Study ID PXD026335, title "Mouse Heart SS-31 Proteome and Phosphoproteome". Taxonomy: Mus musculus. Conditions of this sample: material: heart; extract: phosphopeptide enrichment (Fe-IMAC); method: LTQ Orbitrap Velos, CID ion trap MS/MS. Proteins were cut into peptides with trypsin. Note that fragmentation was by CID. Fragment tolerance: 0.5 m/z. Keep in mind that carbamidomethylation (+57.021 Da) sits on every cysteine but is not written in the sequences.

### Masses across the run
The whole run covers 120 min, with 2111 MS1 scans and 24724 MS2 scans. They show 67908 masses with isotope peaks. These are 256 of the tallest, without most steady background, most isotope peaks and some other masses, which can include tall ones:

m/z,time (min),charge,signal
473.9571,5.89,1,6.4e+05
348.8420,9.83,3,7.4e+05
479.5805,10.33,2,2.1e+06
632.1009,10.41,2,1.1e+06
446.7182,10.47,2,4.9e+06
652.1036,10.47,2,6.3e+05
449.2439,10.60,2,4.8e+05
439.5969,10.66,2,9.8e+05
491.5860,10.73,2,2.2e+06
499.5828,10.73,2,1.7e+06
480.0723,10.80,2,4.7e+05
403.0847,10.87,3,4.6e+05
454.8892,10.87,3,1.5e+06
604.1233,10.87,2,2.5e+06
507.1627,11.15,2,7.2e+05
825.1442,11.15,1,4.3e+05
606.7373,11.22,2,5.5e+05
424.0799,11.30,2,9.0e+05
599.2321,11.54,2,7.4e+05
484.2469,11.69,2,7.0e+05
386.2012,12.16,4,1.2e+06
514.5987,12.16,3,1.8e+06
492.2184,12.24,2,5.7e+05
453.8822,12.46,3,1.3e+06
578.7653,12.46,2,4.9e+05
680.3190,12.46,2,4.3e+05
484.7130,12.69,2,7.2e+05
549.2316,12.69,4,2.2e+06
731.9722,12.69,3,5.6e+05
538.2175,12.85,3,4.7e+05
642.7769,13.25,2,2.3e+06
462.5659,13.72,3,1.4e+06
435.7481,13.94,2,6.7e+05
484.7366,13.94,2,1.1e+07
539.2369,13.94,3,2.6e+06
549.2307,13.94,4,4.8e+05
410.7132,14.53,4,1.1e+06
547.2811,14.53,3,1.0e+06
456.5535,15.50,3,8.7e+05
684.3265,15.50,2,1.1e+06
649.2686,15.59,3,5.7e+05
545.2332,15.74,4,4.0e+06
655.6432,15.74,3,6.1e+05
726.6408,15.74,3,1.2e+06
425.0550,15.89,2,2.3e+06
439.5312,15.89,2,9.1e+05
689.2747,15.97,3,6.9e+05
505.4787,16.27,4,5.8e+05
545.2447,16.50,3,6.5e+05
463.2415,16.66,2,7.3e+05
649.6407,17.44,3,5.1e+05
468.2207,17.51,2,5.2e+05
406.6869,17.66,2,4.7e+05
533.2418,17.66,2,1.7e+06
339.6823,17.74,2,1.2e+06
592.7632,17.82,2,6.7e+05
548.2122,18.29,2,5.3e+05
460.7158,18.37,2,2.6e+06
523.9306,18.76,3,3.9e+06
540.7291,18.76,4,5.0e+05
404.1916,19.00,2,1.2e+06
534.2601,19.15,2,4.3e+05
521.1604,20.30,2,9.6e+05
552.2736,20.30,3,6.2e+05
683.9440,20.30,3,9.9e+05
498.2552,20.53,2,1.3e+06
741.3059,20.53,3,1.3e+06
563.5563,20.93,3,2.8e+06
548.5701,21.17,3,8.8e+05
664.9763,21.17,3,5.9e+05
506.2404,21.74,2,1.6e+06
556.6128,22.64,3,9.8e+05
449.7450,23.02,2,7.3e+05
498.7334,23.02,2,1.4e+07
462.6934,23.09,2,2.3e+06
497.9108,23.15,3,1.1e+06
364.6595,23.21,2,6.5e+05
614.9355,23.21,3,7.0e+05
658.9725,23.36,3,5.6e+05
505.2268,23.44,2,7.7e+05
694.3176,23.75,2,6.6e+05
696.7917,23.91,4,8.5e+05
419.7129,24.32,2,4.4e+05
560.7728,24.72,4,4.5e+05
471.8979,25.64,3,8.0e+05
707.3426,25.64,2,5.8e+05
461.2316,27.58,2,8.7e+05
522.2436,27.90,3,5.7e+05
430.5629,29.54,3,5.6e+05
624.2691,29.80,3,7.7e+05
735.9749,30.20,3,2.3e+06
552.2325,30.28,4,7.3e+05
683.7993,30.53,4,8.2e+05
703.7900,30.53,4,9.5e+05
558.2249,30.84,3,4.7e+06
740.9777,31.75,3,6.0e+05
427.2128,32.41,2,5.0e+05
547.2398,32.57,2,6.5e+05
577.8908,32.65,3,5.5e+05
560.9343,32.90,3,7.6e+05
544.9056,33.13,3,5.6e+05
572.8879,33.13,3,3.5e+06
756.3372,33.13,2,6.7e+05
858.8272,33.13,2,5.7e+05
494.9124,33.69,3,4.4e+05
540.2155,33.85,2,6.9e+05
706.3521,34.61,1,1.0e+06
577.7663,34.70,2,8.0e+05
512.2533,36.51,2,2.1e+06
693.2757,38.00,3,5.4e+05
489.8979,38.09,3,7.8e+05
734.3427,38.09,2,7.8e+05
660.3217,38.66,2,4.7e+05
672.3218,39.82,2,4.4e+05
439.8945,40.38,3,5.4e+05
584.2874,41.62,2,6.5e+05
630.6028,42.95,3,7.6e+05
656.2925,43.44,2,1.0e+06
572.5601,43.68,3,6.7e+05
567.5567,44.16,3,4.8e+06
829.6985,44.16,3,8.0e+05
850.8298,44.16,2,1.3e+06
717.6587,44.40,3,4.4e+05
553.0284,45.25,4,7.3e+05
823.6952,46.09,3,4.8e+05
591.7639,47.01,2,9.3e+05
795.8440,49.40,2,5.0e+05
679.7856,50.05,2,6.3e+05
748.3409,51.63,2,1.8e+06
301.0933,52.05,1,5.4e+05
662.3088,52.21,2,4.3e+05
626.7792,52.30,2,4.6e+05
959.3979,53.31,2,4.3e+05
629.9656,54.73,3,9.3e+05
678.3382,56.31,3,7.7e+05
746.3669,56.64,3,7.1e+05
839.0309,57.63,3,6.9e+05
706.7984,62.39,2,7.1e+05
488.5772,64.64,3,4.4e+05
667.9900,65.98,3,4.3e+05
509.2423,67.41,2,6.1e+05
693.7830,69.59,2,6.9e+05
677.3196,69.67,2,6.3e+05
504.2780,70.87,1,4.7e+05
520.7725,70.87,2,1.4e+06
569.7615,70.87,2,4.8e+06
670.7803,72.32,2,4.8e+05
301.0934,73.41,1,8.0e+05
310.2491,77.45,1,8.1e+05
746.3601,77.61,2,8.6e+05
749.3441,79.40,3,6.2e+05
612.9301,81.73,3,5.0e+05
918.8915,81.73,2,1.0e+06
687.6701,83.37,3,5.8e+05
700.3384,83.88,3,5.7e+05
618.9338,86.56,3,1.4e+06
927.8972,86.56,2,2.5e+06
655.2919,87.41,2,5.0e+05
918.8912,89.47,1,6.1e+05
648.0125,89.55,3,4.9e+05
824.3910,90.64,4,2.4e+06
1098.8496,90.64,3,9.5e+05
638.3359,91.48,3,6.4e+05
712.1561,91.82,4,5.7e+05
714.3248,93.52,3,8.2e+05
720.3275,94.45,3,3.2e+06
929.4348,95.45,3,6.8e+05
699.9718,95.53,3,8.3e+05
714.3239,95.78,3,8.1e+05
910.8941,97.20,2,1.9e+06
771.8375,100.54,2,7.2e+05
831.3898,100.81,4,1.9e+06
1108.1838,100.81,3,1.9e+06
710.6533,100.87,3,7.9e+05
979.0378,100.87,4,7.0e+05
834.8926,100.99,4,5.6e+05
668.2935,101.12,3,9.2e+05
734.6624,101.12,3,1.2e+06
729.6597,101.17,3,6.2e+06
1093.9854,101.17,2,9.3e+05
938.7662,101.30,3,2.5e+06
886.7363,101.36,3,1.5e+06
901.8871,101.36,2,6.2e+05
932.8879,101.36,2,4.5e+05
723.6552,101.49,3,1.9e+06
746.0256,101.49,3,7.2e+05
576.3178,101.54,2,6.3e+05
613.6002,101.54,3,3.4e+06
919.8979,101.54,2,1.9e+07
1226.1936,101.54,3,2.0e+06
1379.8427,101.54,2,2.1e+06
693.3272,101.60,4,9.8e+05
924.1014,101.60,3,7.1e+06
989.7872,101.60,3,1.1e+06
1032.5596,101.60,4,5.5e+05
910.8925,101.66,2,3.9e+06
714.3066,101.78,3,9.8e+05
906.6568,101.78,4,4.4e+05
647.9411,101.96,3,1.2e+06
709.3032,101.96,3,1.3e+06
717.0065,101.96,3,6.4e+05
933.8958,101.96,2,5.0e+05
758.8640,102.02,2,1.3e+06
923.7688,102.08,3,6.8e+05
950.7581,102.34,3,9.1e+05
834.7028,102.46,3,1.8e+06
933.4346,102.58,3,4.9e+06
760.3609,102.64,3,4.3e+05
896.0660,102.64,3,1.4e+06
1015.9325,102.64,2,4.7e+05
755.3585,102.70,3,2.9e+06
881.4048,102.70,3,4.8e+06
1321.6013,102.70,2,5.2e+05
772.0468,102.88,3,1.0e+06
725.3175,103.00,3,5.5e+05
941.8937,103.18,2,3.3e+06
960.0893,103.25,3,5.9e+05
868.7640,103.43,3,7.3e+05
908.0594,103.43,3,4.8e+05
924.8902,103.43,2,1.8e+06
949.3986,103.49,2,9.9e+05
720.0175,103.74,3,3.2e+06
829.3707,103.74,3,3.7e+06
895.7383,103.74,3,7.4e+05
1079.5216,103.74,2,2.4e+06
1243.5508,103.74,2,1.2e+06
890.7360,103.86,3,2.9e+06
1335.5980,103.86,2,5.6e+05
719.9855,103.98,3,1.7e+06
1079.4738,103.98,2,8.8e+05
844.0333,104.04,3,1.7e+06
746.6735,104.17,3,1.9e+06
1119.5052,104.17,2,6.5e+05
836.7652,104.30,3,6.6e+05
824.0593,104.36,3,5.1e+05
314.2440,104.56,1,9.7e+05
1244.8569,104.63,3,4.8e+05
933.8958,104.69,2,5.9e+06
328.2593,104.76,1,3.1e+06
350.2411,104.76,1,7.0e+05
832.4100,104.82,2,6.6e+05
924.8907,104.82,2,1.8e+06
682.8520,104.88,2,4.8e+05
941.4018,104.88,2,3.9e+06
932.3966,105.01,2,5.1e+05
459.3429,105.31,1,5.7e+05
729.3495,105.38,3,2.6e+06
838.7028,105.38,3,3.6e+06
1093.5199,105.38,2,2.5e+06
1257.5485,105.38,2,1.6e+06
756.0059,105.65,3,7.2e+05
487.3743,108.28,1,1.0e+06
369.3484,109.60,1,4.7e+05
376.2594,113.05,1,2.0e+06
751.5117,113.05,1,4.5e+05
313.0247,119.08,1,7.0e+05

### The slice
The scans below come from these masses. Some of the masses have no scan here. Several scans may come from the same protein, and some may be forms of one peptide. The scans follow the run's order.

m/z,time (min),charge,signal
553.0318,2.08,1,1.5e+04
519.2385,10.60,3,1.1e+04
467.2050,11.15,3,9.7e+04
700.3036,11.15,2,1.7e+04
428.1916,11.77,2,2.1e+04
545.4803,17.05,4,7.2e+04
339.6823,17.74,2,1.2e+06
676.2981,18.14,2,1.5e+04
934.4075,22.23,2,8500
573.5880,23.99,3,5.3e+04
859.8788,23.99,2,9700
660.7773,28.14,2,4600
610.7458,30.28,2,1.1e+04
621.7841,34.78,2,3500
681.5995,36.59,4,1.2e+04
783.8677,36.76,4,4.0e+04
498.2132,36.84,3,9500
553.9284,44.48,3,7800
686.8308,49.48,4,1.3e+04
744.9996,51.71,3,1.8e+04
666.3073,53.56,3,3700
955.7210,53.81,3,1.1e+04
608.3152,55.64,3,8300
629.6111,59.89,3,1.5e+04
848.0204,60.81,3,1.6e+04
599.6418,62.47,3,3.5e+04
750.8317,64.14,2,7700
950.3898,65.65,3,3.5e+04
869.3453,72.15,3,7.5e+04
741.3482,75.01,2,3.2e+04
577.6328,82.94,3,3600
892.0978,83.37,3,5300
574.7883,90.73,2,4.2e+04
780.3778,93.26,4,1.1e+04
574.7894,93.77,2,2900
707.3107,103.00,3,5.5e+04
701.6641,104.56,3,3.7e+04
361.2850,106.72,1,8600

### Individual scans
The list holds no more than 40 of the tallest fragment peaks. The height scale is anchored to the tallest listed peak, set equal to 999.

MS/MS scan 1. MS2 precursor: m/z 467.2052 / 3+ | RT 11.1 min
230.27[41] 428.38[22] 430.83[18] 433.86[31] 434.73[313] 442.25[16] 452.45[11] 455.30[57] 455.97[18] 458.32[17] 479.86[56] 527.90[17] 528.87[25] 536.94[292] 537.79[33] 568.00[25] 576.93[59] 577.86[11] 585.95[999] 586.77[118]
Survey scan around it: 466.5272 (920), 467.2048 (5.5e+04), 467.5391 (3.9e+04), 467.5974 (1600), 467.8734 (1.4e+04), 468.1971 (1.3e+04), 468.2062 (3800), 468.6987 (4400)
Interpretation: TKPDYSTGHS(+79.97)AR 60%; alternatively TKPDYS(+79.97)TGHSAR 15%; alternatively TKPDYST(+79.97)GHSAR 5%
From: Ryanodine receptor 2 (Ryr2, E9Q401)
Fragment matches (best match): 230.27 = b2; 434.73 = p-H3PO4 3+; 479.86 = y8 2+; 536.94 = y10-H3PO4 2+; 576.93 = y10-H2O 2+; 585.95 = y10 2+

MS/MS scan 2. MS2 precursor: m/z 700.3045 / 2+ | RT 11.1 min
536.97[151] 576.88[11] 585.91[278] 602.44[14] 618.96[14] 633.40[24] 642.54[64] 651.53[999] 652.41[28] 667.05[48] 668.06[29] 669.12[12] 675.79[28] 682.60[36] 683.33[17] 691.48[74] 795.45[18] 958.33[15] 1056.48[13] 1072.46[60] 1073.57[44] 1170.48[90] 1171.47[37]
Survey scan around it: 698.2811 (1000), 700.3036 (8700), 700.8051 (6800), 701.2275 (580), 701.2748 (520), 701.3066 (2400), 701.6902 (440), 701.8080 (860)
Interpretation: TKPDYSTGHS(+79.97)AR 50%; alternatively TKPDYS(+79.97)TGHSAR 20%; alternatively TKPDYST(+79.97)GHSAR 15%
From: Ryanodine receptor 2 (Ryr2, E9Q401)
Fragment matches (best match): 536.97 = y10-H3PO4 2+; 585.91 = y10 2+; 651.53 = p-H3PO4 2+; 1072.46 = y10-H3PO4; 1170.48 = y10; 1171.47 = y10 isotope

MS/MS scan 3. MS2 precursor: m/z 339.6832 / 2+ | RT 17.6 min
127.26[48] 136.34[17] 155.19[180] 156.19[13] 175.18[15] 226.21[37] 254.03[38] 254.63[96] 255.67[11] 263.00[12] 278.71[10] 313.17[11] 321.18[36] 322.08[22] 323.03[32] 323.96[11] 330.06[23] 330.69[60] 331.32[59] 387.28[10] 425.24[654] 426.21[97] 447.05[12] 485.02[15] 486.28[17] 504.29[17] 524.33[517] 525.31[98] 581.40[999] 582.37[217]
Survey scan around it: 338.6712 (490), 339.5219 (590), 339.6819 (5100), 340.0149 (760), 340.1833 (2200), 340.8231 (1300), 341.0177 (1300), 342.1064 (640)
Interpretation: no reliable match

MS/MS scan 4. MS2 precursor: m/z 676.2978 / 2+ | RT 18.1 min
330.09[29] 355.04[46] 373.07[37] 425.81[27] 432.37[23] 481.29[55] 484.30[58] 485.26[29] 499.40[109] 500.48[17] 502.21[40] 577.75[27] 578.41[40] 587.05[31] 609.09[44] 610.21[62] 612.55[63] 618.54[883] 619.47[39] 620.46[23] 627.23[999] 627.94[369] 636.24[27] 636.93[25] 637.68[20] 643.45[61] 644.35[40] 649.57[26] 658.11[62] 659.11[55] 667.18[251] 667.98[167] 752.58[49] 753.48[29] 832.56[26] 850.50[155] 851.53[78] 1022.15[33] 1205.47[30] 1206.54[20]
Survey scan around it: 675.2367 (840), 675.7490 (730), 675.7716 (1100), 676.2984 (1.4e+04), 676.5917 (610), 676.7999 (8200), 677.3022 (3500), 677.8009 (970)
Interpretation: no reliable match

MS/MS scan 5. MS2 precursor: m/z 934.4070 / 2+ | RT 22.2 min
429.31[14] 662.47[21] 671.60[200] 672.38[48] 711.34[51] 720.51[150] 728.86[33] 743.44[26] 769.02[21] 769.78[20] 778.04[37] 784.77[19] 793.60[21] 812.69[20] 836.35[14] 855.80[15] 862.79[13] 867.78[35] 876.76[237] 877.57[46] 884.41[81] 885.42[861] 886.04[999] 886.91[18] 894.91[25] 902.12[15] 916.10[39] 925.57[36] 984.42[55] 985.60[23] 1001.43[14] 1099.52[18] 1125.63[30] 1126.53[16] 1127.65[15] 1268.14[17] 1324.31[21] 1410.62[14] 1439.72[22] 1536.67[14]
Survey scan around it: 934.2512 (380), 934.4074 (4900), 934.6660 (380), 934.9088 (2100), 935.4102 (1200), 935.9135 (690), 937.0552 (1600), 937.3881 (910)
Interpretation: IAEDPSRDGPSPTSGS(+79.97)SK 60%; alternatively IAEDPSRDGPSPTSGSS(+79.97)K 25%; alternatively IAEDPSRDGPSPTS(+79.97)GSSK 10%
From: Ryanodine receptor 2 (Ryr2, E9Q401)
Fragment matches (best match): 429.31 = b4; 662.47 = b13 2+; 671.60 = y14-H3PO4 2+; 720.51 = y14 2+; 728.86 = y15-H3PO4 2+; 743.44 = y7; 778.04 = y15 2+; 793.60 = y16-H3PO4 2+; 812.69 = b17-H3PO4 2+; 884.41 = b8; 885.42 = p-H3PO4 2+; 925.57 = p-H2O 2+; 984.42 = y10; 985.60 = y10 isotope; 1001.43 = y11-H3PO4; 1125.63 = b11; 1126.53 = b11 isotope

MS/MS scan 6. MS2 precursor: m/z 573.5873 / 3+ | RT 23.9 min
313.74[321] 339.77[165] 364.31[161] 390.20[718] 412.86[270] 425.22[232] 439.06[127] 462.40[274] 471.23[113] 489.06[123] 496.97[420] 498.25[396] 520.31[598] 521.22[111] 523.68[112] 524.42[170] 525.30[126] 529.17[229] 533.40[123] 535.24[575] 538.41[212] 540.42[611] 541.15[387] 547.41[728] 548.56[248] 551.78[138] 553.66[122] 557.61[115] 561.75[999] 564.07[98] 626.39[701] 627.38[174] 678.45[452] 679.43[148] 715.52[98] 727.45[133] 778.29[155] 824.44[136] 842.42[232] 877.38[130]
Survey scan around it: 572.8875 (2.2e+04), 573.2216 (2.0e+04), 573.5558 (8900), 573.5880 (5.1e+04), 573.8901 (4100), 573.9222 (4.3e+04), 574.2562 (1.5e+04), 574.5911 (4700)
Interpretation: GGQRS(+79.97)PDVDTPEQPR 90%
From: Proline rich basic protein 1 (Prob1, A0A087WR45)
Fragment matches: 313.74 = y5 2+; 364.31 = y6 2+; 439.06 = b8 2+; 471.23 = y8 2+; 496.97 = b9 2+; 498.25 = b10-H3PO4 2+; 529.17 = y4 or y9 2+; 541.15 = p-H3PO4 3+; 547.41 = b10 2+; 626.39 = y5; 627.38 = y5 isotope; 715.52 = b13-H2O 2+; 727.45 = y6; 778.29 = b7; 842.42 = y7; 877.38 = b8

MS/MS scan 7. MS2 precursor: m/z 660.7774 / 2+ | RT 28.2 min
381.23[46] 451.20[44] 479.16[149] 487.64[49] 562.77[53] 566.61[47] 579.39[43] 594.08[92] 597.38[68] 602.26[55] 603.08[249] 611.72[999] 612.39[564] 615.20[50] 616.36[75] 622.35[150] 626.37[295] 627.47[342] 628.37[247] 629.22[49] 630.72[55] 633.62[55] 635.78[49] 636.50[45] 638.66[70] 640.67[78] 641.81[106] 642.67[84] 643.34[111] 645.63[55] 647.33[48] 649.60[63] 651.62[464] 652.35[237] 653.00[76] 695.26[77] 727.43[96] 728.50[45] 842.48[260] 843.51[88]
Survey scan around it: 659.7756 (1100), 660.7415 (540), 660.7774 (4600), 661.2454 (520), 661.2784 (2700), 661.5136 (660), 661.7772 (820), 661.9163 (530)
Relative to scan 6, the neutral mass is about 398.20 Da lighter. Shared peaks include scan 6's y5, y6 and y7. Moved by the same mass: that scan's b8 to 479.16 (b4 here).
Interpretation: S(+79.97)PDVDTPEQPR 90%
From: Proline rich basic protein 1 (Prob1, A0A087WR45)
Fragment matches: 381.23 = b4-H3PO4; 451.20 = a4; 479.16 = b4; 594.08 = b5; 597.38 = b6-H3PO4; 611.72 = p-H3PO4 2+; 626.37 = y5; 651.62 = p-H2O 2+; 695.26 = b6; 727.43 = y6; 728.50 = y6 isotope; 842.48 = y7; 843.51 = y7 isotope

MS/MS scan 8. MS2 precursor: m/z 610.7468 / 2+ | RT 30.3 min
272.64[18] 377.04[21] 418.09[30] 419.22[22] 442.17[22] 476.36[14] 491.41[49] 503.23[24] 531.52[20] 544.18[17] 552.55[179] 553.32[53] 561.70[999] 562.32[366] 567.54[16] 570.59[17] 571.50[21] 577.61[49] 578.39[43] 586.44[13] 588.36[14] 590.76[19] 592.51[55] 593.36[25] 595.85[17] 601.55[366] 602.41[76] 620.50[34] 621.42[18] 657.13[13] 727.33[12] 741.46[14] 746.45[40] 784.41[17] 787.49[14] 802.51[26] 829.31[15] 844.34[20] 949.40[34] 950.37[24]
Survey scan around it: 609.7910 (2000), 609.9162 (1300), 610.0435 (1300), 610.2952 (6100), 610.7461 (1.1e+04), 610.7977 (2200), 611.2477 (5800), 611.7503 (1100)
Interpretation: (-17.03)-QQHGS(+79.97)GSGFPR 60%; alternatively (-17.03)-QQHGSGS(+79.97)GFPR 25%
From: Proline rich basic protein 1 (Prob1, A0A087WR45)
Fragment matches (best match): 377.04 = b3; 491.41 = y9 2+; 503.23 = b5-H3PO4; 561.70 = p-H3PO4 2+; 601.55 = p-H2O 2+; 620.50 = y6; 621.42 = y6 isotope; 746.45 = y8-H3PO4; 802.51 = b8; 844.34 = y8; 949.40 = b9; 950.37 = b9 isotope

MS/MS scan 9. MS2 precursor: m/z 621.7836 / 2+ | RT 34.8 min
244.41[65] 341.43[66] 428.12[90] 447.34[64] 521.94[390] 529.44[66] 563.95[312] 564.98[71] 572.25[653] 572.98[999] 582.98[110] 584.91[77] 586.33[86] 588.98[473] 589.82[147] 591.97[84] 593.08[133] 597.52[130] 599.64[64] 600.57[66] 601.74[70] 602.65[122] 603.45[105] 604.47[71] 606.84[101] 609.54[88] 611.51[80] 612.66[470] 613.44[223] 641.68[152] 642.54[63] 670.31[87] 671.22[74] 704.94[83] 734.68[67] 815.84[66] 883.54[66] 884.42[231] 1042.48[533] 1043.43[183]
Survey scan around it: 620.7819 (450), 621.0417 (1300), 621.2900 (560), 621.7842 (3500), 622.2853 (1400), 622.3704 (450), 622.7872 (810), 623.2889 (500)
Interpretation: TVSAS(+79.97)STGDLPK 30%; alternatively TVSASS(+79.97)TGDLPK 15%; alternatively TVSASST(+79.97)GDLPK 5%
From: SRSF protein kinase 2 (Srpk2, O54781), if the peptide is right
Fragment matches (best match): 244.41 = y2; 341.43 = b4-H2O; 428.12 = b5-H3PO4; 521.94 = y10 2+; 529.44 = y5; 572.98 = p-H3PO4 2+; 612.66 = p-H2O 2+; 884.42 = y8; 1042.48 = y10

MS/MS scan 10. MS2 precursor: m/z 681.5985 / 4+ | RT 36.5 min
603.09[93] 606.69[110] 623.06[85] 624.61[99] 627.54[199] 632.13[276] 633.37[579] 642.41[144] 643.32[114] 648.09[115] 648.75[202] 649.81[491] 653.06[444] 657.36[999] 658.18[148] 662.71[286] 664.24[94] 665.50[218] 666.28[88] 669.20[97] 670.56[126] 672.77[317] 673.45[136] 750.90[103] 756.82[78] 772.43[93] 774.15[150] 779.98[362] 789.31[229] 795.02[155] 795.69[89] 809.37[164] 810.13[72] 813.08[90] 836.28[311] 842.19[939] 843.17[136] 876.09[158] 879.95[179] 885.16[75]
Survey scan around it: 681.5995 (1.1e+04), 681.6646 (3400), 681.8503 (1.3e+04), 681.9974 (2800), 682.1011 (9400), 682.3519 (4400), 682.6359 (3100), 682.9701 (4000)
Interpretation: VTSVS(+79.97)NPTIKPHSVPSHTDLSKSPK 15%; alternatively VTSVSNPTIKPHSVPSHTDLSKS(+79.97)PK 15%; alternatively VTSVSNPTIKPHS(+79.97)VPSHTDLSKSPK 15%; alternatively VTS(+79.97)VSNPTIKPHSVPSHTDLSKSPK 15%
From: Isoform C of Rho guanine nucleotide exchange factor 7 (Arhgef7, Q9ES28-3), if the peptide is right
Fragment matches (best match): 657.36 = p-H3PO4 4+; 779.98 = y21 3+; 813.08 = b15 2+ or y22 3+

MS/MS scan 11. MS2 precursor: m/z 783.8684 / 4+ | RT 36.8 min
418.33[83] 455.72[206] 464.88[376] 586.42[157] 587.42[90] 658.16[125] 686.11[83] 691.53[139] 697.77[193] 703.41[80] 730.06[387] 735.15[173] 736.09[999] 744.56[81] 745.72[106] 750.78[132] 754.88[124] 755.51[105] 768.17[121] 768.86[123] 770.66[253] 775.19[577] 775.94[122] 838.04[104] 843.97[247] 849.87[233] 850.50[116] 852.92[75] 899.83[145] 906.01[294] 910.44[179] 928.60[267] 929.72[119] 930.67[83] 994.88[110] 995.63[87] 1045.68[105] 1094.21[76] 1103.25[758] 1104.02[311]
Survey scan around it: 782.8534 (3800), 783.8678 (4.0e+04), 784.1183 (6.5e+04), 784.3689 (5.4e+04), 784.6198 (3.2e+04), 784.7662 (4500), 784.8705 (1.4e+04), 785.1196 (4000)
Interpretation: NLVS(+79.97)HTHSSTSTKDLQTATDPSGTPAPSSK 15%; alternatively NLVSHTHSSTS(+79.97)TKDLQTATDPSGTPAPSSK 15%; alternatively NLVSHTHS(+79.97)STSTKDLQTATDPSGTPAPSSK 15%; alternatively NLVSHTHSS(+79.97)TSTKDLQTATDPSGTPAPSSK 15%
From: Perilipin-4 (Plin4, O88492), if the peptide is right
Fragment matches (best match): 418.33 = y4; 464.88 = y10 2+; 586.42 = y6; 703.41 = b20-H3PO4 3+; 736.09 = b20 3+; 744.56 = y8; 755.51 = y23 3+; 768.17 = b21 3+; 910.44 = b17-H3PO4 2+ or y10-H2O; 928.60 = y10; 929.72 = y10 isotope; 994.88 = b18 2+ or y20 2+; 1045.68 = y21 2+ or b19 2+; 1094.21 = b20-H2O 2+; 1103.25 = b20 2+

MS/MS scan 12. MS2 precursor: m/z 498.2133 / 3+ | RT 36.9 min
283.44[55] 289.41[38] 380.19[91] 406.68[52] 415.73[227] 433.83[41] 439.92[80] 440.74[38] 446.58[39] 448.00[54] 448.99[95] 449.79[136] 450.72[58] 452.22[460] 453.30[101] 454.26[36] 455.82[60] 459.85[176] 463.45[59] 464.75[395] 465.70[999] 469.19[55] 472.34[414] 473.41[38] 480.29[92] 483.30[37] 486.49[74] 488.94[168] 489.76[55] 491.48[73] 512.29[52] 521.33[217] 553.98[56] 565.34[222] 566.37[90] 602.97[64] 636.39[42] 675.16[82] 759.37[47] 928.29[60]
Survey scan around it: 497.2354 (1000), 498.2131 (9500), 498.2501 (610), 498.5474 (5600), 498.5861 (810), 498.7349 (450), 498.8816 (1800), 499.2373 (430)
Interpretation: TREGDS(+79.97)MALYNR 65%; alternatively T(+79.97)REGDSMALYNR 20%
From: Ryanodine receptor 2 (Ryr2, E9Q401)
Fragment matches (best match): 380.19 = b7-H3PO4 2+; 415.73 = b8-H3PO4 2+; 452.22 = y3; 453.30 = y3 isotope; 464.75 = b8 2+ or y11 3+; 465.70 = p-H3PO4 3+; 472.34 = b9-H3PO4 2+; 521.33 = b9 2+; 565.34 = y4; 566.37 = y4 isotope; 602.97 = b10 2+; 636.39 = y5; 759.37 = b7-H3PO4; 928.29 = b8

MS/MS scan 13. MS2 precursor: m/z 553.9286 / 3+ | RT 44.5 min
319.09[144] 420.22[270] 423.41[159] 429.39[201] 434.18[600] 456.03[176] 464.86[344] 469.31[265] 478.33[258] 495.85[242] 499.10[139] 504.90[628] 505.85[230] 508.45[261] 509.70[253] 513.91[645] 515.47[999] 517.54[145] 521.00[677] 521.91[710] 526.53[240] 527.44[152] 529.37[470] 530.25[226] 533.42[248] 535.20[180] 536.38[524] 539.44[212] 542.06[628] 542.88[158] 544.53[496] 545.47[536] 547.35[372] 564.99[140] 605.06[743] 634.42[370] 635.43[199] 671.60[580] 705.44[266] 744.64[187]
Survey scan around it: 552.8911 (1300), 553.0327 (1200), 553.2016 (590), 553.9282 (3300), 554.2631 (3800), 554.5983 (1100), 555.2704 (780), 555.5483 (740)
Interpretation: S(+79.97)RTASLTSAASIDGSR 30%; alternatively SRTAS(+79.97)LTSAASIDGSR 25%; alternatively SRTASLTS(+79.97)AASIDGSR 15%; alternatively SRT(+79.97)ASLTSAASIDGSR 10%
From: Protein NDRG2 (Ndrg2, Q9QYG0), if the peptide is right
Fragment matches (best match): 319.09 = y3; 429.39 = b9-H3PO4 2+; 434.18 = y4; 464.86 = b10-H3PO4 2+; 469.31 = b9-H2O 2+; 478.33 = b9 2+ or b4-H2O; 508.45 = b11-H3PO4 2+; 513.91 = b10 2+; 521.00 = p-H3PO4 3+; 539.44 = y11 2+; 547.35 = y5; 564.99 = b12-H3PO4 2+; 634.42 = y6; 635.43 = y6 isotope; 671.60 = b13 2+; 705.44 = y7

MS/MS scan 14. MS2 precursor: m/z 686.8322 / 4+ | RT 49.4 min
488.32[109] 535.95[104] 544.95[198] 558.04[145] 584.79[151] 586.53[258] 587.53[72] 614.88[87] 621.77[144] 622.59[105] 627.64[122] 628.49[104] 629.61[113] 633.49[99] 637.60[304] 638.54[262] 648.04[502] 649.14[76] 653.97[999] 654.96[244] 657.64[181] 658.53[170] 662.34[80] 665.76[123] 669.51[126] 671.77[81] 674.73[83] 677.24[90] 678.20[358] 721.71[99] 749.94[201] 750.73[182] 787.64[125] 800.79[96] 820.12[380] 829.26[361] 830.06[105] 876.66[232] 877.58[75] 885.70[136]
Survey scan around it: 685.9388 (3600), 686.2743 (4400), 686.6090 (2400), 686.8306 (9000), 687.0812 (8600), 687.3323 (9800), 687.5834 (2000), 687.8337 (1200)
Interpretation: SHSS(+79.97)PASLQLGTGAGAAGGPAQQHAHLR 45%; alternatively S(+79.97)HSSPASLQLGTGAGAAGGPAQQHAHLR 20%; alternatively SHS(+79.97)SPASLQLGTGAGAAGGPAQQHAHLR 10%; alternatively SHSSPAS(+79.97)LQLGTGAGAAGGPAQQHAHLR 10%
From: WW domain-containing transcription regulator protein 1 (Wwtr1, Q9EPK5)
Fragment matches (best match): 488.32 = b9 2+; 544.95 = b10 2+; 633.49 = y5 or y20 3+; 721.71 = y15 2+; 749.94 = y16 2+; 787.64 = b17 2+; 820.12 = b26 3+ or y18-H2O 2+; 829.26 = y18 2+; 885.70 = y19 2+

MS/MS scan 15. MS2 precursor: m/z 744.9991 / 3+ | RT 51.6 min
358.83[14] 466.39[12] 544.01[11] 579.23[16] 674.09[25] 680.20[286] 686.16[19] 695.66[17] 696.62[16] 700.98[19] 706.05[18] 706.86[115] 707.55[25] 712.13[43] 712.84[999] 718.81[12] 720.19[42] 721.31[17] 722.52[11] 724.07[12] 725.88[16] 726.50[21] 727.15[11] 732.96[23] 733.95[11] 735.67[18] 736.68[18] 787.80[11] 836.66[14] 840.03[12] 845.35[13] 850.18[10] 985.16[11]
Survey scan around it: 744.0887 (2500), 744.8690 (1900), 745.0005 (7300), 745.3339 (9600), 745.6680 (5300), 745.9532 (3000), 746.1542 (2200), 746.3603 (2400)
Interpretation: RIS(+79.97)QTSQVSIDAAHGYS(+79.97)PR 15%; alternatively RIS(+79.97)QTS(+79.97)QVSIDAAHGYSPR 10%; alternatively RIS(+79.97)QTSQVS(+79.97)IDAAHGYSPR 5%; alternatively RISQTS(+79.97)QVSIDAAHGYS(+79.97)PR 5%
From: Ryanodine receptor 2 (Ryr2, E9Q401), if the peptide is right
Fragment matches (best match): none

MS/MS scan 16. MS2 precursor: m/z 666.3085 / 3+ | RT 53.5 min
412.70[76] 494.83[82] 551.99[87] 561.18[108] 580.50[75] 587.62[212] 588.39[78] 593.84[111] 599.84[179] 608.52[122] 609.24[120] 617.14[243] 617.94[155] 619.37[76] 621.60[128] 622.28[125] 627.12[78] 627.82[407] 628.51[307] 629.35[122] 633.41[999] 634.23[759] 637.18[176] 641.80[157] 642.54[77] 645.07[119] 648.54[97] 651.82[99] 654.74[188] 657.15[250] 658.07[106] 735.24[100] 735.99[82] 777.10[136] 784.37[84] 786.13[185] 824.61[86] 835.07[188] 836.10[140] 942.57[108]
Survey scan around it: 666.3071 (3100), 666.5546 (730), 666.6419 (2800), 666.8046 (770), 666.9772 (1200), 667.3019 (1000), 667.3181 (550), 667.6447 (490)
Interpretation: ISQTSQVSIDAAHGYS(+79.97)PR 85%
From: Ryanodine receptor 2 (Ryr2, E9Q401)
Fragment matches: 561.18 = y5-H3PO4; 599.84 = y16 3+; 633.41 = p-H3PO4 3+; 784.37 = y14 2+; 786.13 = y15-H3PO4 2+; 835.07 = y15 2+; 942.57 = y17 2+

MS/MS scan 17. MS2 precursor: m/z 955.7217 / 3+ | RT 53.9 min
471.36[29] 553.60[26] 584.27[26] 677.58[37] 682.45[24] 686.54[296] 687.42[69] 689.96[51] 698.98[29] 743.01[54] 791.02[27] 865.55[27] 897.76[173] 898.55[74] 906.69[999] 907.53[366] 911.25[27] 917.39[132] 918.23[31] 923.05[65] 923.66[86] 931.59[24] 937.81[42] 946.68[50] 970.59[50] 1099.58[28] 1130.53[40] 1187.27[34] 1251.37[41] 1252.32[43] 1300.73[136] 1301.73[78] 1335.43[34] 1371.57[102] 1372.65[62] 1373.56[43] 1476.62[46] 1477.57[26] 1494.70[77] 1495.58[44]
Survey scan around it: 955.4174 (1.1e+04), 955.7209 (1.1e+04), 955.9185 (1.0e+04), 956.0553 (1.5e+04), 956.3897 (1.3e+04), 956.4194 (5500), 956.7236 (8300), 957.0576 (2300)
Interpretation: SRTLS(+79.97)QS(+79.97)SESGTLPSGPPGHTM(+15.99)EVSC 10%; alternatively S(+79.97)RTLSQS(+79.97)SESGTLPSGPPGHTM(+15.99)EVSC 10%; alternatively SRTLS(+79.97)QSS(+79.97)ESGTLPSGPPGHTM(+15.99)EVSC 10%; alternatively S(+79.97)RTLS(+79.97)QSSESGTLPSGPPGHTM(+15.99)EVSC 10%
From: Protein NDRG2 (Ndrg2, Q9QYG0), if the peptide is right
Fragment matches (best match): 686.54 = y13 2+; 698.98 = b13-H3PO4 2+; 743.01 = y14 2+; 791.02 = b15-H3PO4 2+; 865.55 = y17 2+; 1130.53 = y10; 1300.73 = b24 2+; 1371.57 = y13; 1372.65 = y13 isotope; 1476.62 = b13-H2O; 1494.70 = b13; 1495.58 = b13 isotope

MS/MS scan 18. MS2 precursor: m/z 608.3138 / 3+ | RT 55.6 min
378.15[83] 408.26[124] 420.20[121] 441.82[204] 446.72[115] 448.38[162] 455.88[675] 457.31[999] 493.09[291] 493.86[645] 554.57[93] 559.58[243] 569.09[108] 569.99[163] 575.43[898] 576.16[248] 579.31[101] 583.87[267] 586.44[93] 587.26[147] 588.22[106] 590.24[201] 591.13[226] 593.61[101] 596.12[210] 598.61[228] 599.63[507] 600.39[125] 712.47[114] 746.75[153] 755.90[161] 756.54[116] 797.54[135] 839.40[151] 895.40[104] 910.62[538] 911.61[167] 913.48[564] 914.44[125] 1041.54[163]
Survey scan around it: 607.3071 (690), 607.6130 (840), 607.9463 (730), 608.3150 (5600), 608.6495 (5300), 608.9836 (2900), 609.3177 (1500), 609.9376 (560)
Interpretation: AKIPGTGTLAPTAS(+79.97)VSGSK 70%; alternatively AKIPGTGTLAPTASVS(+79.97)GSK 15%; alternatively AKIPGTGTLAPTASVSGS(+79.97)K 5%
From: Reticulon-2 (Rtn2, O70622)
Fragment matches (best match): 378.15 = y4; 420.20 = b9 2+; 455.88 = b10 2+; 457.31 = y9 2+; 493.09 = y10 2+; 575.43 = p-H3PO4 3+; 599.63 = y12 2+; 755.90 = y16 2+; 839.40 = b9 or b18 2+; 910.62 = b10; 911.61 = b10 isotope; 913.48 = y9; 914.44 = y9 isotope

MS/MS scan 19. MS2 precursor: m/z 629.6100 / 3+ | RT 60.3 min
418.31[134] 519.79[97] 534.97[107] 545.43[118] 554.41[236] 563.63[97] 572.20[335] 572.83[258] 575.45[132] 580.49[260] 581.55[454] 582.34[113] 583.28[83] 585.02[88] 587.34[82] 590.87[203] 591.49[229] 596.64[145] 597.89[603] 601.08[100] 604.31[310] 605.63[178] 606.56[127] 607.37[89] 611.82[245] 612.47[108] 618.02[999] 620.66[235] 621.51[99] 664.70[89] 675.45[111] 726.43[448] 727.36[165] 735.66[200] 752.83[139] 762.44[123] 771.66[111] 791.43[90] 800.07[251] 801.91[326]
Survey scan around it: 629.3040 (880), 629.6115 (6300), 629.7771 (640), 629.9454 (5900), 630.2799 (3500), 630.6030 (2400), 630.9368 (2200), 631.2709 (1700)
Interpretation: RSS(+79.97)PAFPGGTSSAWENR 60%; alternatively RS(+79.97)SPAFPGGTSSAWENR 15%; alternatively RSSPAFPGGTS(+79.97)SAWENR 5%; alternatively RSSPAFPGGT(+79.97)SSAWENR 5%
From: Proline rich basic protein 1 (Prob1, A0A087WR45)
Fragment matches (best match): 418.31 = y3; 519.79 = b10 2+; 563.63 = b11 2+; 581.55 = y11 2+; 597.89 = b12-H2O 2+; 604.31 = y4; 675.45 = y5; 726.43 = b6; 727.36 = b6 isotope; 735.66 = b14 2+; 762.44 = y6; 800.07 = b15 2+

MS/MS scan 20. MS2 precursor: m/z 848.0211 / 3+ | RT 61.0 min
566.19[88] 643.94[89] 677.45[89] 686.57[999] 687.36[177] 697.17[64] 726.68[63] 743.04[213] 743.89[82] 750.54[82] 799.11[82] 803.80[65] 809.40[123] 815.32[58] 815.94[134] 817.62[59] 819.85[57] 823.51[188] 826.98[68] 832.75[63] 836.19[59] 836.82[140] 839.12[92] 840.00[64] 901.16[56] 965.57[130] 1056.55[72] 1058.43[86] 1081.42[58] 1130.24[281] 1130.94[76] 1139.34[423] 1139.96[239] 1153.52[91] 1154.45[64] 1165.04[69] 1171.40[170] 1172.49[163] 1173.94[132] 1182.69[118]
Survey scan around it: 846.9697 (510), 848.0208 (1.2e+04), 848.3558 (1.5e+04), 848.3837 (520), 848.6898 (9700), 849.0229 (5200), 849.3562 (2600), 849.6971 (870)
Interpretation: TLSQS(+79.97)SESGTLPSGPPGHTM(+15.99)EVSC 25%; alternatively TLS(+79.97)QSSESGTLPSGPPGHTM(+15.99)EVSC 20%; alternatively TLSQSS(+79.97)ESGTLPSGPPGHTM(+15.99)EVSC 20%; alternatively TLSQSSES(+79.97)GTLPSGPPGHTM(+15.99)EVSC 15%
From: Protein NDRG2 (Ndrg2, Q9QYG0), if the peptide is right
Fragment matches (best match): 677.45 = y13-H2O 2+; 686.57 = y13 2+; 743.04 = y14 2+; 803.80 = b16 2+; 823.51 = b17-H2O 2+; 901.16 = b18 2+; 1058.43 = b10; 1130.24 = y10 or b22-H2O 2+; 1139.34 = b22 2+; 1153.52 = b11-H2O; 1171.40 = b11; 1182.69 = b23 2+

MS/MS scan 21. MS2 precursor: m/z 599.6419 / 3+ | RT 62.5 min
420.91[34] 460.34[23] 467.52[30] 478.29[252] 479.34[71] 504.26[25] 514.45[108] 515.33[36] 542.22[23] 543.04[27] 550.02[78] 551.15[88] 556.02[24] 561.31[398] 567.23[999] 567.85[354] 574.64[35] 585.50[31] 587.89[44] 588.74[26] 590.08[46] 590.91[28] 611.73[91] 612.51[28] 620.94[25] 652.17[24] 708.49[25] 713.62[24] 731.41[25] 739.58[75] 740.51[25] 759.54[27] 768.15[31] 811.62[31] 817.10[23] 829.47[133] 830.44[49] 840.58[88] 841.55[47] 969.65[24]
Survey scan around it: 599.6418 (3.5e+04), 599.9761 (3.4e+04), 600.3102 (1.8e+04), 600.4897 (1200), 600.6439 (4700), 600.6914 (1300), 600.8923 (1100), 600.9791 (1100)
Interpretation: RLPFPQTKPSS(+79.97)PSFK 65%; alternatively RLPFPQTKPS(+79.97)SPSFK 30%
From: Xin actin-binding repeat-containing protein 2 (Xirp2, Q4U4S6)
Fragment matches (best match): 420.91 = b7 2+; 460.34 = y4-H2O; 478.29 = y4; 514.45 = b4; 515.33 = b4 isotope; 551.15 = b14 3+; 567.23 = p-H3PO4 3+; 611.73 = b11-H3PO4 2+; 731.41 = y7-H3PO4; 739.58 = b6; 740.51 = b6 isotope; 829.47 = y7; 830.44 = y7 isotope; 840.58 = b7; 841.55 = b7 isotope

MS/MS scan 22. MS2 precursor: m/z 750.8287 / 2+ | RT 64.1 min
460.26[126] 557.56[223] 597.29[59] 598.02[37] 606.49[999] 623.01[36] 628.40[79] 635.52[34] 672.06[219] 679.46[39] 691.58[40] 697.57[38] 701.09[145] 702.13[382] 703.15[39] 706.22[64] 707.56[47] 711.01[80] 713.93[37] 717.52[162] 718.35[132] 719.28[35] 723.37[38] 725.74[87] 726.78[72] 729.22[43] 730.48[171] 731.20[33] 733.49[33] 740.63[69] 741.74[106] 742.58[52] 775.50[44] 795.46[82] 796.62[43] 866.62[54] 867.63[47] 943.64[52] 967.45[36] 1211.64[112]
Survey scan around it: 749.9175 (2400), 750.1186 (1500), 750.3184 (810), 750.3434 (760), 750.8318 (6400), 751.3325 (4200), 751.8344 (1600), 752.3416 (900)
Interpretation: SAMPFTAS(+79.97)PAPSTR 99%
From: PDZ and LIM domain protein 1 (Pdlim1, O70400)
Fragment matches: 460.26 = y4; 557.56 = y11-H3PO4 2+; 606.49 = y11 2+; 623.01 = y12-H3PO4 2+; 628.40 = y6; 635.52 = b6; 672.06 = y12 2+; 697.57 = y7-H3PO4; 702.13 = p-H3PO4 2+; 706.22 = b7; 707.56 = y13 2+; 741.74 = p-H2O 2+; 775.50 = b8-H3PO4; 795.46 = y7; 796.62 = y7 isotope; 866.62 = y8; 943.64 = b10-H3PO4; 967.45 = y9; 1211.64 = y11

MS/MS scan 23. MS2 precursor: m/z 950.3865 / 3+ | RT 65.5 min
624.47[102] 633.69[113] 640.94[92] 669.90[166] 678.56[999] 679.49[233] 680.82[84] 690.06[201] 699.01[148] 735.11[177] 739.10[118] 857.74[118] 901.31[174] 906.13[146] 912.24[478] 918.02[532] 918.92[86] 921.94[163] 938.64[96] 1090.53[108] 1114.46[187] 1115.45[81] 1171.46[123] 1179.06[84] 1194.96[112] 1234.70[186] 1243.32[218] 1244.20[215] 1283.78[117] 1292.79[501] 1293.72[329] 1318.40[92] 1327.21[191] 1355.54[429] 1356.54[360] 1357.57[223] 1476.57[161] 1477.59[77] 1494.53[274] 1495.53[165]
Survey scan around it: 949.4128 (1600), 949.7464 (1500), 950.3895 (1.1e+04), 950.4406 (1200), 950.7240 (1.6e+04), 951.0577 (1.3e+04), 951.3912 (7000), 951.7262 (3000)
Interpretation: SRTLS(+79.97)QS(+79.97)SESGTLPSGPPGHTMEVSC 10%; alternatively SRTLS(+79.97)QSS(+79.97)ESGTLPSGPPGHTMEVSC 10%; alternatively S(+79.97)RTLS(+79.97)QSSESGTLPSGPPGHTMEVSC 10%; alternatively SRTLSQS(+79.97)S(+79.97)ESGTLPSGPPGHTMEVSC 5%
From: Protein NDRG2 (Ndrg2, Q9QYG0), if the peptide is right
Fragment matches (best match): 640.94 = b11 2+; 678.56 = y13 2+; 699.01 = b13-H3PO4 2+; 735.11 = y14 2+; 857.74 = y17 2+; 918.02 = p-H3PO4 3+; 921.94 = y18 2+; 1114.46 = y10; 1115.45 = y10 isotope; 1171.46 = y11; 1292.79 = b24 2+; 1327.21 = b25-H2O 2+; 1355.54 = y13; 1356.54 = y13 isotope; 1476.57 = b13-H2O; 1477.59 = b13-H2O isotope; 1494.53 = b13; 1495.53 = b13 isotope

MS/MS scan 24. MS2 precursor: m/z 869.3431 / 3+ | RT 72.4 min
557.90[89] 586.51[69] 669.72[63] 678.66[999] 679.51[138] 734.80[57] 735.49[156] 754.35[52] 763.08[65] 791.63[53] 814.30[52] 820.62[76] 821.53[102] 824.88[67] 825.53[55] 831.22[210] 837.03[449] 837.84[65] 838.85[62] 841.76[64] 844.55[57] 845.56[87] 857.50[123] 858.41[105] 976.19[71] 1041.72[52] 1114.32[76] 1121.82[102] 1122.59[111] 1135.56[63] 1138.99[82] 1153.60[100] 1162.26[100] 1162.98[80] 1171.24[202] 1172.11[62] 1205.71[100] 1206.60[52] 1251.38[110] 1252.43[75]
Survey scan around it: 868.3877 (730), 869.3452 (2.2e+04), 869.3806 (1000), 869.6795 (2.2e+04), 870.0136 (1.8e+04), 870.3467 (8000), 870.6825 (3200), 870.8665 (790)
Interpretation: TLS(+79.97)QS(+79.97)SESGTLPSGPPGHTMEVSC 15%; alternatively TLS(+79.97)QSS(+79.97)ESGTLPSGPPGHTMEVSC 15%; alternatively TLSQS(+79.97)S(+79.97)ESGTLPSGPPGHTMEVSC 15%; alternatively T(+79.97)LSQS(+79.97)SESGTLPSGPPGHTMEVSC 10%
From: Protein NDRG2 (Ndrg2, Q9QYG0), if the peptide is right
Fragment matches (best match): 557.90 = y10 2+; 678.66 = y13 2+; 734.80 = y14 2+; 837.03 = p-H3PO4 3+; 857.50 = y17 2+; 1114.32 = y10; 1121.82 = b22-H3PO4 2+ or b21 2+; 1162.26 = b22-H2O 2+ or b22-NH3 2+; 1171.24 = y11 or b22 2+; 1251.38 = b11; 1252.43 = b11 isotope

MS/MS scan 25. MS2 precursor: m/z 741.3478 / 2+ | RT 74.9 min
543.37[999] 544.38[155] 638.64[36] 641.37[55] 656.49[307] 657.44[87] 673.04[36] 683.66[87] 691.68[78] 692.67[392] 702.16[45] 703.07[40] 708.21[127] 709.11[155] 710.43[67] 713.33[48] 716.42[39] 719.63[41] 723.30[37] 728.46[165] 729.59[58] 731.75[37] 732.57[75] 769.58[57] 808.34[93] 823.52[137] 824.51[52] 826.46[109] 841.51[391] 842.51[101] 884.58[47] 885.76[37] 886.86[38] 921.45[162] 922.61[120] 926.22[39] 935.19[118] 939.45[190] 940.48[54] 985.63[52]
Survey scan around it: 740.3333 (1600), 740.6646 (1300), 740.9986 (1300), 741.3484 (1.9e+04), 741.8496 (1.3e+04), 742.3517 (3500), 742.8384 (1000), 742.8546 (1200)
Interpretation: TVS(+79.97)ETDIIPGDVR 80%; alternatively T(+79.97)VSETDIIPGDVR 10%
From: Xin actin-binding repeat-containing protein 2 (Xirp2, Q4U4S6)
Fragment matches (best match): 543.37 = y5; 544.38 = y5 isotope; 641.37 = y11 2+; 656.49 = y6; 657.44 = y6 isotope; 692.67 = p-H3PO4 2+; 713.33 = b6; 728.46 = b7-H3PO4; 729.59 = b7-H3PO4 isotope; 732.57 = p-H2O 2+; 769.58 = y7; 808.34 = b7-H2O; 826.46 = b7; 841.51 = b8-H3PO4; 842.51 = b8-H3PO4 isotope; 884.58 = y8; 921.45 = b8-H2O; 922.61 = b8-H2O isotope; 939.45 = b8; 940.48 = b8 isotope; 985.63 = y9

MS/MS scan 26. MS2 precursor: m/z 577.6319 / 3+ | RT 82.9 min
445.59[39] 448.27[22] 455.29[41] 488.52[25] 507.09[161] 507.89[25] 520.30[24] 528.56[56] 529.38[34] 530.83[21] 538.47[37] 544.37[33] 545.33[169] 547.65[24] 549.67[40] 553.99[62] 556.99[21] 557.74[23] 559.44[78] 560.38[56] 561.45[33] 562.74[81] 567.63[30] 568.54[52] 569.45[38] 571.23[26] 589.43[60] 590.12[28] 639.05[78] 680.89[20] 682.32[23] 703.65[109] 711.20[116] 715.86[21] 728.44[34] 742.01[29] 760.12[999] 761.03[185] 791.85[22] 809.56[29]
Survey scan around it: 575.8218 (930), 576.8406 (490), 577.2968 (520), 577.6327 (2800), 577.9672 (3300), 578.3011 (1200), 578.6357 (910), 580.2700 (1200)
Interpretation: LVLEVAQHLGES(+79.97)TVR 85%; alternatively LVLEVAQHLGEST(+79.97)VR 10%
From: ATP synthase F(1) complex catalytic subunit beta, mitochondrial (Atp5f1b, P56480)
Fragment matches (best match): 455.29 = b4; 507.09 = y13 3+; 703.65 = y12 2+; 711.20 = y6-NH3 or y13-H3PO4 2+; 728.44 = y6; 760.12 = y13 2+

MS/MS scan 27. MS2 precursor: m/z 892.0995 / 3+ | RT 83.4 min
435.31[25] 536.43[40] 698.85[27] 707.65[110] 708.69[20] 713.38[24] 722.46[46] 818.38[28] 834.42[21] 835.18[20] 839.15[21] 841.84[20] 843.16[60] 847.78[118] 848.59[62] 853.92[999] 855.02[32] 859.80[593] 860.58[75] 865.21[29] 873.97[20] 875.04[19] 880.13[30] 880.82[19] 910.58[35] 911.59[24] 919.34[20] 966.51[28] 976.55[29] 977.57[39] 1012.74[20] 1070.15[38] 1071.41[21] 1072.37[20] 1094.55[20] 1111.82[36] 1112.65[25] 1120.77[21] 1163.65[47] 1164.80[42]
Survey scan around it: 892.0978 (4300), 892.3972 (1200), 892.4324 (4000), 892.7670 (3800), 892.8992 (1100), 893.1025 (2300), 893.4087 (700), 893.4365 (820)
Interpretation: ATSRPINLGPSS(+79.97)PNTEIHWTPYR 75%; alternatively ATSRPINLGPS(+79.97)SPNTEIHWTPYR 5%; alternatively ATSRPINLGPSSPNT(+79.97)EIHWTPYR 5%
From: Vinexin (Sorbs3, Q9R1Z8)
Fragment matches (best match): 435.31 = y3; 536.43 = y4; 707.65 = y11 2+; 859.80 = p-H3PO4 3+; 910.58 = b9; 1070.15 = b19 2+; 1094.55 = b11; 1163.65 = b12-H3PO4; 1164.80 = b12-H3PO4 isotope

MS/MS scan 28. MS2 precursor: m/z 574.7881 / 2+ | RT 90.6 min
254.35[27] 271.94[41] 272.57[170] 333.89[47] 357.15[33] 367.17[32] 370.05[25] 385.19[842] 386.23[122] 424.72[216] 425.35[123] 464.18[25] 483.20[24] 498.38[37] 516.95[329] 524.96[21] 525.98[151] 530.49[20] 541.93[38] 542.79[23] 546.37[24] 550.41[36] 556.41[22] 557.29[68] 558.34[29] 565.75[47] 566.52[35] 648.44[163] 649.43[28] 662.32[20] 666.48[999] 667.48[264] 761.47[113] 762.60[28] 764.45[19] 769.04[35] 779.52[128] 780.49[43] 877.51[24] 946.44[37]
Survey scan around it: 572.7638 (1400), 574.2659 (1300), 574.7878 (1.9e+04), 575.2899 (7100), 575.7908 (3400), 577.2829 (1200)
Interpretation: DSS(+79.97)LPALLPR 90%; alternatively DS(+79.97)SLPALLPR 10%
From: Proline rich basic protein 1 (Prob1, A0A087WR45)
Fragment matches (best match): 367.17 = y3-H2O; 370.05 = b3; 385.19 = y3 or b4-H3PO4; 424.72 = y8-H3PO4 2+; 483.20 = b4; 498.38 = y4; 516.95 = y9 2+; 525.98 = p-H3PO4 2+; 565.75 = p-H2O 2+; 648.44 = y6-H2O; 666.48 = y6; 667.48 = y6 isotope; 761.47 = y7-H2O; 764.45 = b7; 779.52 = y7 or b8-H3PO4; 877.51 = b8

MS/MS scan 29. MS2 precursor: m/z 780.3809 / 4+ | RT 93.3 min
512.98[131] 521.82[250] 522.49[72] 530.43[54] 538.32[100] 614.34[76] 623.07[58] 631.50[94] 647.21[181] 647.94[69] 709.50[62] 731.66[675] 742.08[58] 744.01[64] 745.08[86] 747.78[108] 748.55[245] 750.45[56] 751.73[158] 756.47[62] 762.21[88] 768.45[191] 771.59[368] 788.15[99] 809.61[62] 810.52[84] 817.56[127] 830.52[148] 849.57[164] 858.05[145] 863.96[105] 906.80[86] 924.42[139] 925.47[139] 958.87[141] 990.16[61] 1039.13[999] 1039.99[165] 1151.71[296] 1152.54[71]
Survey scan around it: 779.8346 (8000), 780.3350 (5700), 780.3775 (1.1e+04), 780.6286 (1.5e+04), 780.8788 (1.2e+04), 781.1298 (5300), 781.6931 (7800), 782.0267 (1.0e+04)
Interpretation: NAS(+79.97)VEEVVSRRTPS(+79.97)PPPLPQWTQGVAR 30%; alternatively NASVEEVVSRRT(+79.97)PS(+79.97)PPPLPQWTQGVAR 20%; alternatively NAS(+79.97)VEEVVS(+79.97)RRTPSPPPLPQWTQGVAR 15%; alternatively NAS(+79.97)VEEVVSRRT(+79.97)PSPPPLPQWTQGVAR 15%
From: Proline rich basic protein 1 (Prob1, A0A087WR45), if the peptide is right
Fragment matches (best match): 521.82 = y9 2+; 530.43 = y5; 614.34 = y6-NH3; 631.50 = y6; 768.45 = b20 3+; 788.15 = b14-H3PO4 2+; 809.61 = b7; 810.52 = b8-H3PO4; 817.56 = y7; 863.96 = b22 3+; 906.80 = y16 2+ or b23 3+; 958.87 = b25 3+; 990.16 = b18-H3PO4 2+; 1039.13 = b18 2+; 1151.71 = b10 or b20 2+

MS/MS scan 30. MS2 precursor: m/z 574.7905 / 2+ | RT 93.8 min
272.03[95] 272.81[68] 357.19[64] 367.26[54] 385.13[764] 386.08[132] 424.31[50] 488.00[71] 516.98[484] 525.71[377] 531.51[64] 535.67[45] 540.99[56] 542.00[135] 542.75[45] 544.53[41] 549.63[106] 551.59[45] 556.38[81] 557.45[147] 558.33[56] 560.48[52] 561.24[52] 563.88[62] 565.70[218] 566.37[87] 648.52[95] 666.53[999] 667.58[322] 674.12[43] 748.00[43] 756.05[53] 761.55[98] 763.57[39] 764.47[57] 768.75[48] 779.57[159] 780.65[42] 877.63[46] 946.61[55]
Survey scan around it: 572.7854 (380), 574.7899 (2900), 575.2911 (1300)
The same precursor as scan 28, but 3 min later. The peaks in common include that scan's b7, b8 and y6.
Interpretation: DSS(+79.97)LPALLPR 75%; alternatively DS(+79.97)SLPALLPR 20%
From: Proline rich basic protein 1 (Prob1, A0A087WR45)
Fragment matches (best match): 272.03 = b3-H3PO4 or y2; 367.26 = y3-H2O; 385.13 = y3 or b4-H3PO4; 525.71 = p-H3PO4 2+; 565.70 = p-H2O 2+; 648.52 = y6-H2O; 666.53 = y6; 667.58 = y6 isotope; 761.55 = y7-H2O; 764.47 = b7; 779.57 = y7 or b8-H3PO4; 877.63 = b8

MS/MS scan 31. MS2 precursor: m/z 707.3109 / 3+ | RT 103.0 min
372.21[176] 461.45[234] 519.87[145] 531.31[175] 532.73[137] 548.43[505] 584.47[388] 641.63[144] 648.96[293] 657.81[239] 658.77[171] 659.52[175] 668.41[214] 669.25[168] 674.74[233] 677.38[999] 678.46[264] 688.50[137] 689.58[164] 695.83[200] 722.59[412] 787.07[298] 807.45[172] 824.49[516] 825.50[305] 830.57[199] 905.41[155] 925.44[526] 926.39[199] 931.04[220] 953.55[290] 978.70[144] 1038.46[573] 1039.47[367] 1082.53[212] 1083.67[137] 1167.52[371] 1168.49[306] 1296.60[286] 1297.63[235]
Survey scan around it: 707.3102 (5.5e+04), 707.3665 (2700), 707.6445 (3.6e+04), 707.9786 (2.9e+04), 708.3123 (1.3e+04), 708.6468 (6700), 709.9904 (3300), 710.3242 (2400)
Interpretation: (+42.01)-MES(+79.97)PTKEIEEFESNSLK 98%
From: Dual specificity calcium/calmodulin-dependent 3',5'-cyclic nucleotide phosphodiesterase 1C (Pde1c, Q64338)
Fragment matches: 372.21 = b3-H3PO4; 461.45 = y4; 519.87 = b8 2+; 531.31 = y5-NH3; 548.43 = y5; 584.47 = b9 2+; 648.96 = b10 2+; 659.52 = y6-H2O; 668.41 = b5; 674.74 = p-H3PO4 3+; 677.38 = y6; 678.46 = y6 isotope; 722.59 = b11 2+; 787.07 = b12 2+; 807.45 = y7-NH3; 824.49 = y7; 825.50 = y7 isotope; 830.57 = b13 2+; 925.44 = b7; 926.39 = b7 isotope; 931.04 = b15 2+; 953.55 = y8; 978.70 = b16-H2O 2+; 1038.46 = b8; 1039.47 = b8 isotope; 1082.53 = y9; 1083.67 = y9 isotope; 1167.52 = b9; 1168.49 = b9 isotope; 1296.60 = b10; 1297.63 = b10 isotope

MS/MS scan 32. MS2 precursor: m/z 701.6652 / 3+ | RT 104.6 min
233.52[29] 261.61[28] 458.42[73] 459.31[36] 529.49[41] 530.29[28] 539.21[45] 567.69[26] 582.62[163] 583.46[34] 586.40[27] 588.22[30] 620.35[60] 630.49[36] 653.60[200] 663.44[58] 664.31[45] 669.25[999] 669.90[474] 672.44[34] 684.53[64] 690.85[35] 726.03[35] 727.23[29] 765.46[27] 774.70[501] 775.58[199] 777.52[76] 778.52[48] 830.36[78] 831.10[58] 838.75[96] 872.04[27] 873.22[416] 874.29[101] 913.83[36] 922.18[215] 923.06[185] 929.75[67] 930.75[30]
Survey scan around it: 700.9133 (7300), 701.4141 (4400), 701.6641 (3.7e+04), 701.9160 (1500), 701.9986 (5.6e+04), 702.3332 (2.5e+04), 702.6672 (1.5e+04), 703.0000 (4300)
Interpretation: FLS(+79.97)QPFQVAEVFTGHMGK 99%
From: ATP synthase F(1) complex catalytic subunit beta, mitochondrial (Atp5f1b, P56480)
Fragment matches: 458.42 = b4-H3PO4; 529.49 = y5; 582.62 = y16-H3PO4 3+; 630.49 = y6; 653.60 = b5; 669.25 = p-H3PO4 3+; 726.03 = y13 2+; 774.70 = y14 2+; 777.52 = y7; 778.52 = y7 isotope; 838.75 = y15 2+; 873.22 = y16-H3PO4 2+; 922.18 = y16 2+

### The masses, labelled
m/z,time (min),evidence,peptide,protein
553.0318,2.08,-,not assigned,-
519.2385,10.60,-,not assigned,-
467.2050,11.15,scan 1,TKPDYSTGHS(+79.97)AR (site uncertain),Ryr2
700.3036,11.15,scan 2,TKPDYSTGHS(+79.97)AR (site uncertain),Ryr2
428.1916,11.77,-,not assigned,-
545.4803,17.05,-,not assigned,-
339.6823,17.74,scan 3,not assigned,-
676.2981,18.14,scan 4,not assigned,-
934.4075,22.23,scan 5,IAEDPSRDGPSPTSGS(+79.97)SK (site uncertain),Ryr2
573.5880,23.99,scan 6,GGQRS(+79.97)PDVDTPEQPR,Prob1
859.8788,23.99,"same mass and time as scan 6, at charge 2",GGQRS(+79.97)PDVDTPEQPR,Prob1
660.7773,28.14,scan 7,S(+79.97)PDVDTPEQPR,Prob1
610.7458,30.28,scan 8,(-17.03)-QQHGS(+79.97)GSGFPR (site uncertain),Prob1
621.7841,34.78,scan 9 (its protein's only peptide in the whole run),TVSAS(+79.97)STGDLPK (only a guess),"Srpk2, if the peptide is right (rests on one peptide)"
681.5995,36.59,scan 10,VTSVS(+79.97)NPTIKPHSVPSHTDLSKSPK (only a guess),"Arhgef7, if the peptide is right"
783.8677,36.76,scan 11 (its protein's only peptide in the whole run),NLVS(+79.97)HTHSSTSTKDLQTATDPSGTPAPSSK (only a guess),"Plin4, if the peptide is right (rests on one peptide)"
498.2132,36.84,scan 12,TREGDS(+79.97)MALYNR (site uncertain),Ryr2
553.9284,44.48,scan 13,S(+79.97)RTASLTSAASIDGSR (only a guess),"Ndrg2, if the peptide is right"
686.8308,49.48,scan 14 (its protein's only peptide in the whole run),SHSS(+79.97)PASLQLGTGAGAAGGPAQQHAHLR (site uncertain),Wwtr1 (rests on one peptide)
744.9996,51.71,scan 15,RIS(+79.97)QTSQVSIDAAHGYS(+79.97)PR (only a guess),"Ryr2, if the peptide is right"
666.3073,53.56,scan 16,ISQTSQVSIDAAHGYS(+79.97)PR,Ryr2
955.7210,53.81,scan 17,SRTLS(+79.97)QS(+79.97)SESGTLPSGPPGHTM(+15.99)EVSC (only a guess),"Ndrg2, if the peptide is right"
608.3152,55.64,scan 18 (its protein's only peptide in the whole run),AKIPGTGTLAPTAS(+79.97)VSGSK (site uncertain),Rtn2 (rests on one peptide)
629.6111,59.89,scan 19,RSS(+79.97)PAFPGGTSSAWENR (site uncertain),Prob1
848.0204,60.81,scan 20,TLSQS(+79.97)SESGTLPSGPPGHTM(+15.99)EVSC (only a guess),"Ndrg2, if the peptide is right"
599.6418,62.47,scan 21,RLPFPQTKPSS(+79.97)PSFK (site uncertain),Xirp2
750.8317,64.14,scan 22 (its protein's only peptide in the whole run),SAMPFTAS(+79.97)PAPSTR,Pdlim1 (rests on one peptide)
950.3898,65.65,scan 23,SRTLS(+79.97)QS(+79.97)SESGTLPSGPPGHTMEVSC (only a guess),"Ndrg2, if the peptide is right"
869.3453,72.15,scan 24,TLS(+79.97)QS(+79.97)SESGTLPSGPPGHTMEVSC (only a guess),"Ndrg2, if the peptide is right"
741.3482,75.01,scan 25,TVS(+79.97)ETDIIPGDVR (site uncertain),Xirp2
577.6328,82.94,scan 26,LVLEVAQHLGES(+79.97)TVR (site uncertain),Atp5f1b
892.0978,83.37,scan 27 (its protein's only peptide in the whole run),ATSRPINLGPSS(+79.97)PNTEIHWTPYR (site uncertain),Sorbs3 (rests on one peptide)
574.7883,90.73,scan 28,DSS(+79.97)LPALLPR (site uncertain),Prob1
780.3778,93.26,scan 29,NAS(+79.97)VEEVVSRRTPS(+79.97)PPPLPQWTQGVAR (only a guess),"Prob1, if the peptide is right"
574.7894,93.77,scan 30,DSS(+79.97)LPALLPR (site uncertain),Prob1
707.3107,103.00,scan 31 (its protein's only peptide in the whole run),(+42.01)-MES(+79.97)PTKEIEEFESNSLK,Pde1c (rests on one peptide)
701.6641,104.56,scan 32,FLS(+79.97)QPFQVAEVFTGHMGK,Atp5f1b
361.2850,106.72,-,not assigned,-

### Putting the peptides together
- Scans 1, 2, 5, 12 and 16: 4 peptides of Ryanodine receptor 2 (Ryr2, E9Q401). These scans cover residues 1393-1404, 2352-2369, 2791-2802 and 2806-2823 of its 4966 residues. Scan 15 may belong here too.
- Scans 6, 7, 8, 19, 28 and 30: 5 peptides of Proline rich basic protein 1 (Prob1, A0A087WR45). These scans cover residues 79-89, 421-437, 492-501 and 572-586 of its 1010 residues. Scan 29 may belong here too.
- Scans 21 and 25: 2 peptides of Xin actin-binding repeat-containing protein 2 (Xirp2, Q4U4S6). These scans cover residues 1574-1586 and 2435-2449 of its 3784 residues.
- Scans 26 and 32: 2 peptides of ATP synthase F(1) complex catalytic subunit beta, mitochondrial (Atp5f1b, P56480). These scans cover residues 95-109 and 463-480 of its 529 residues.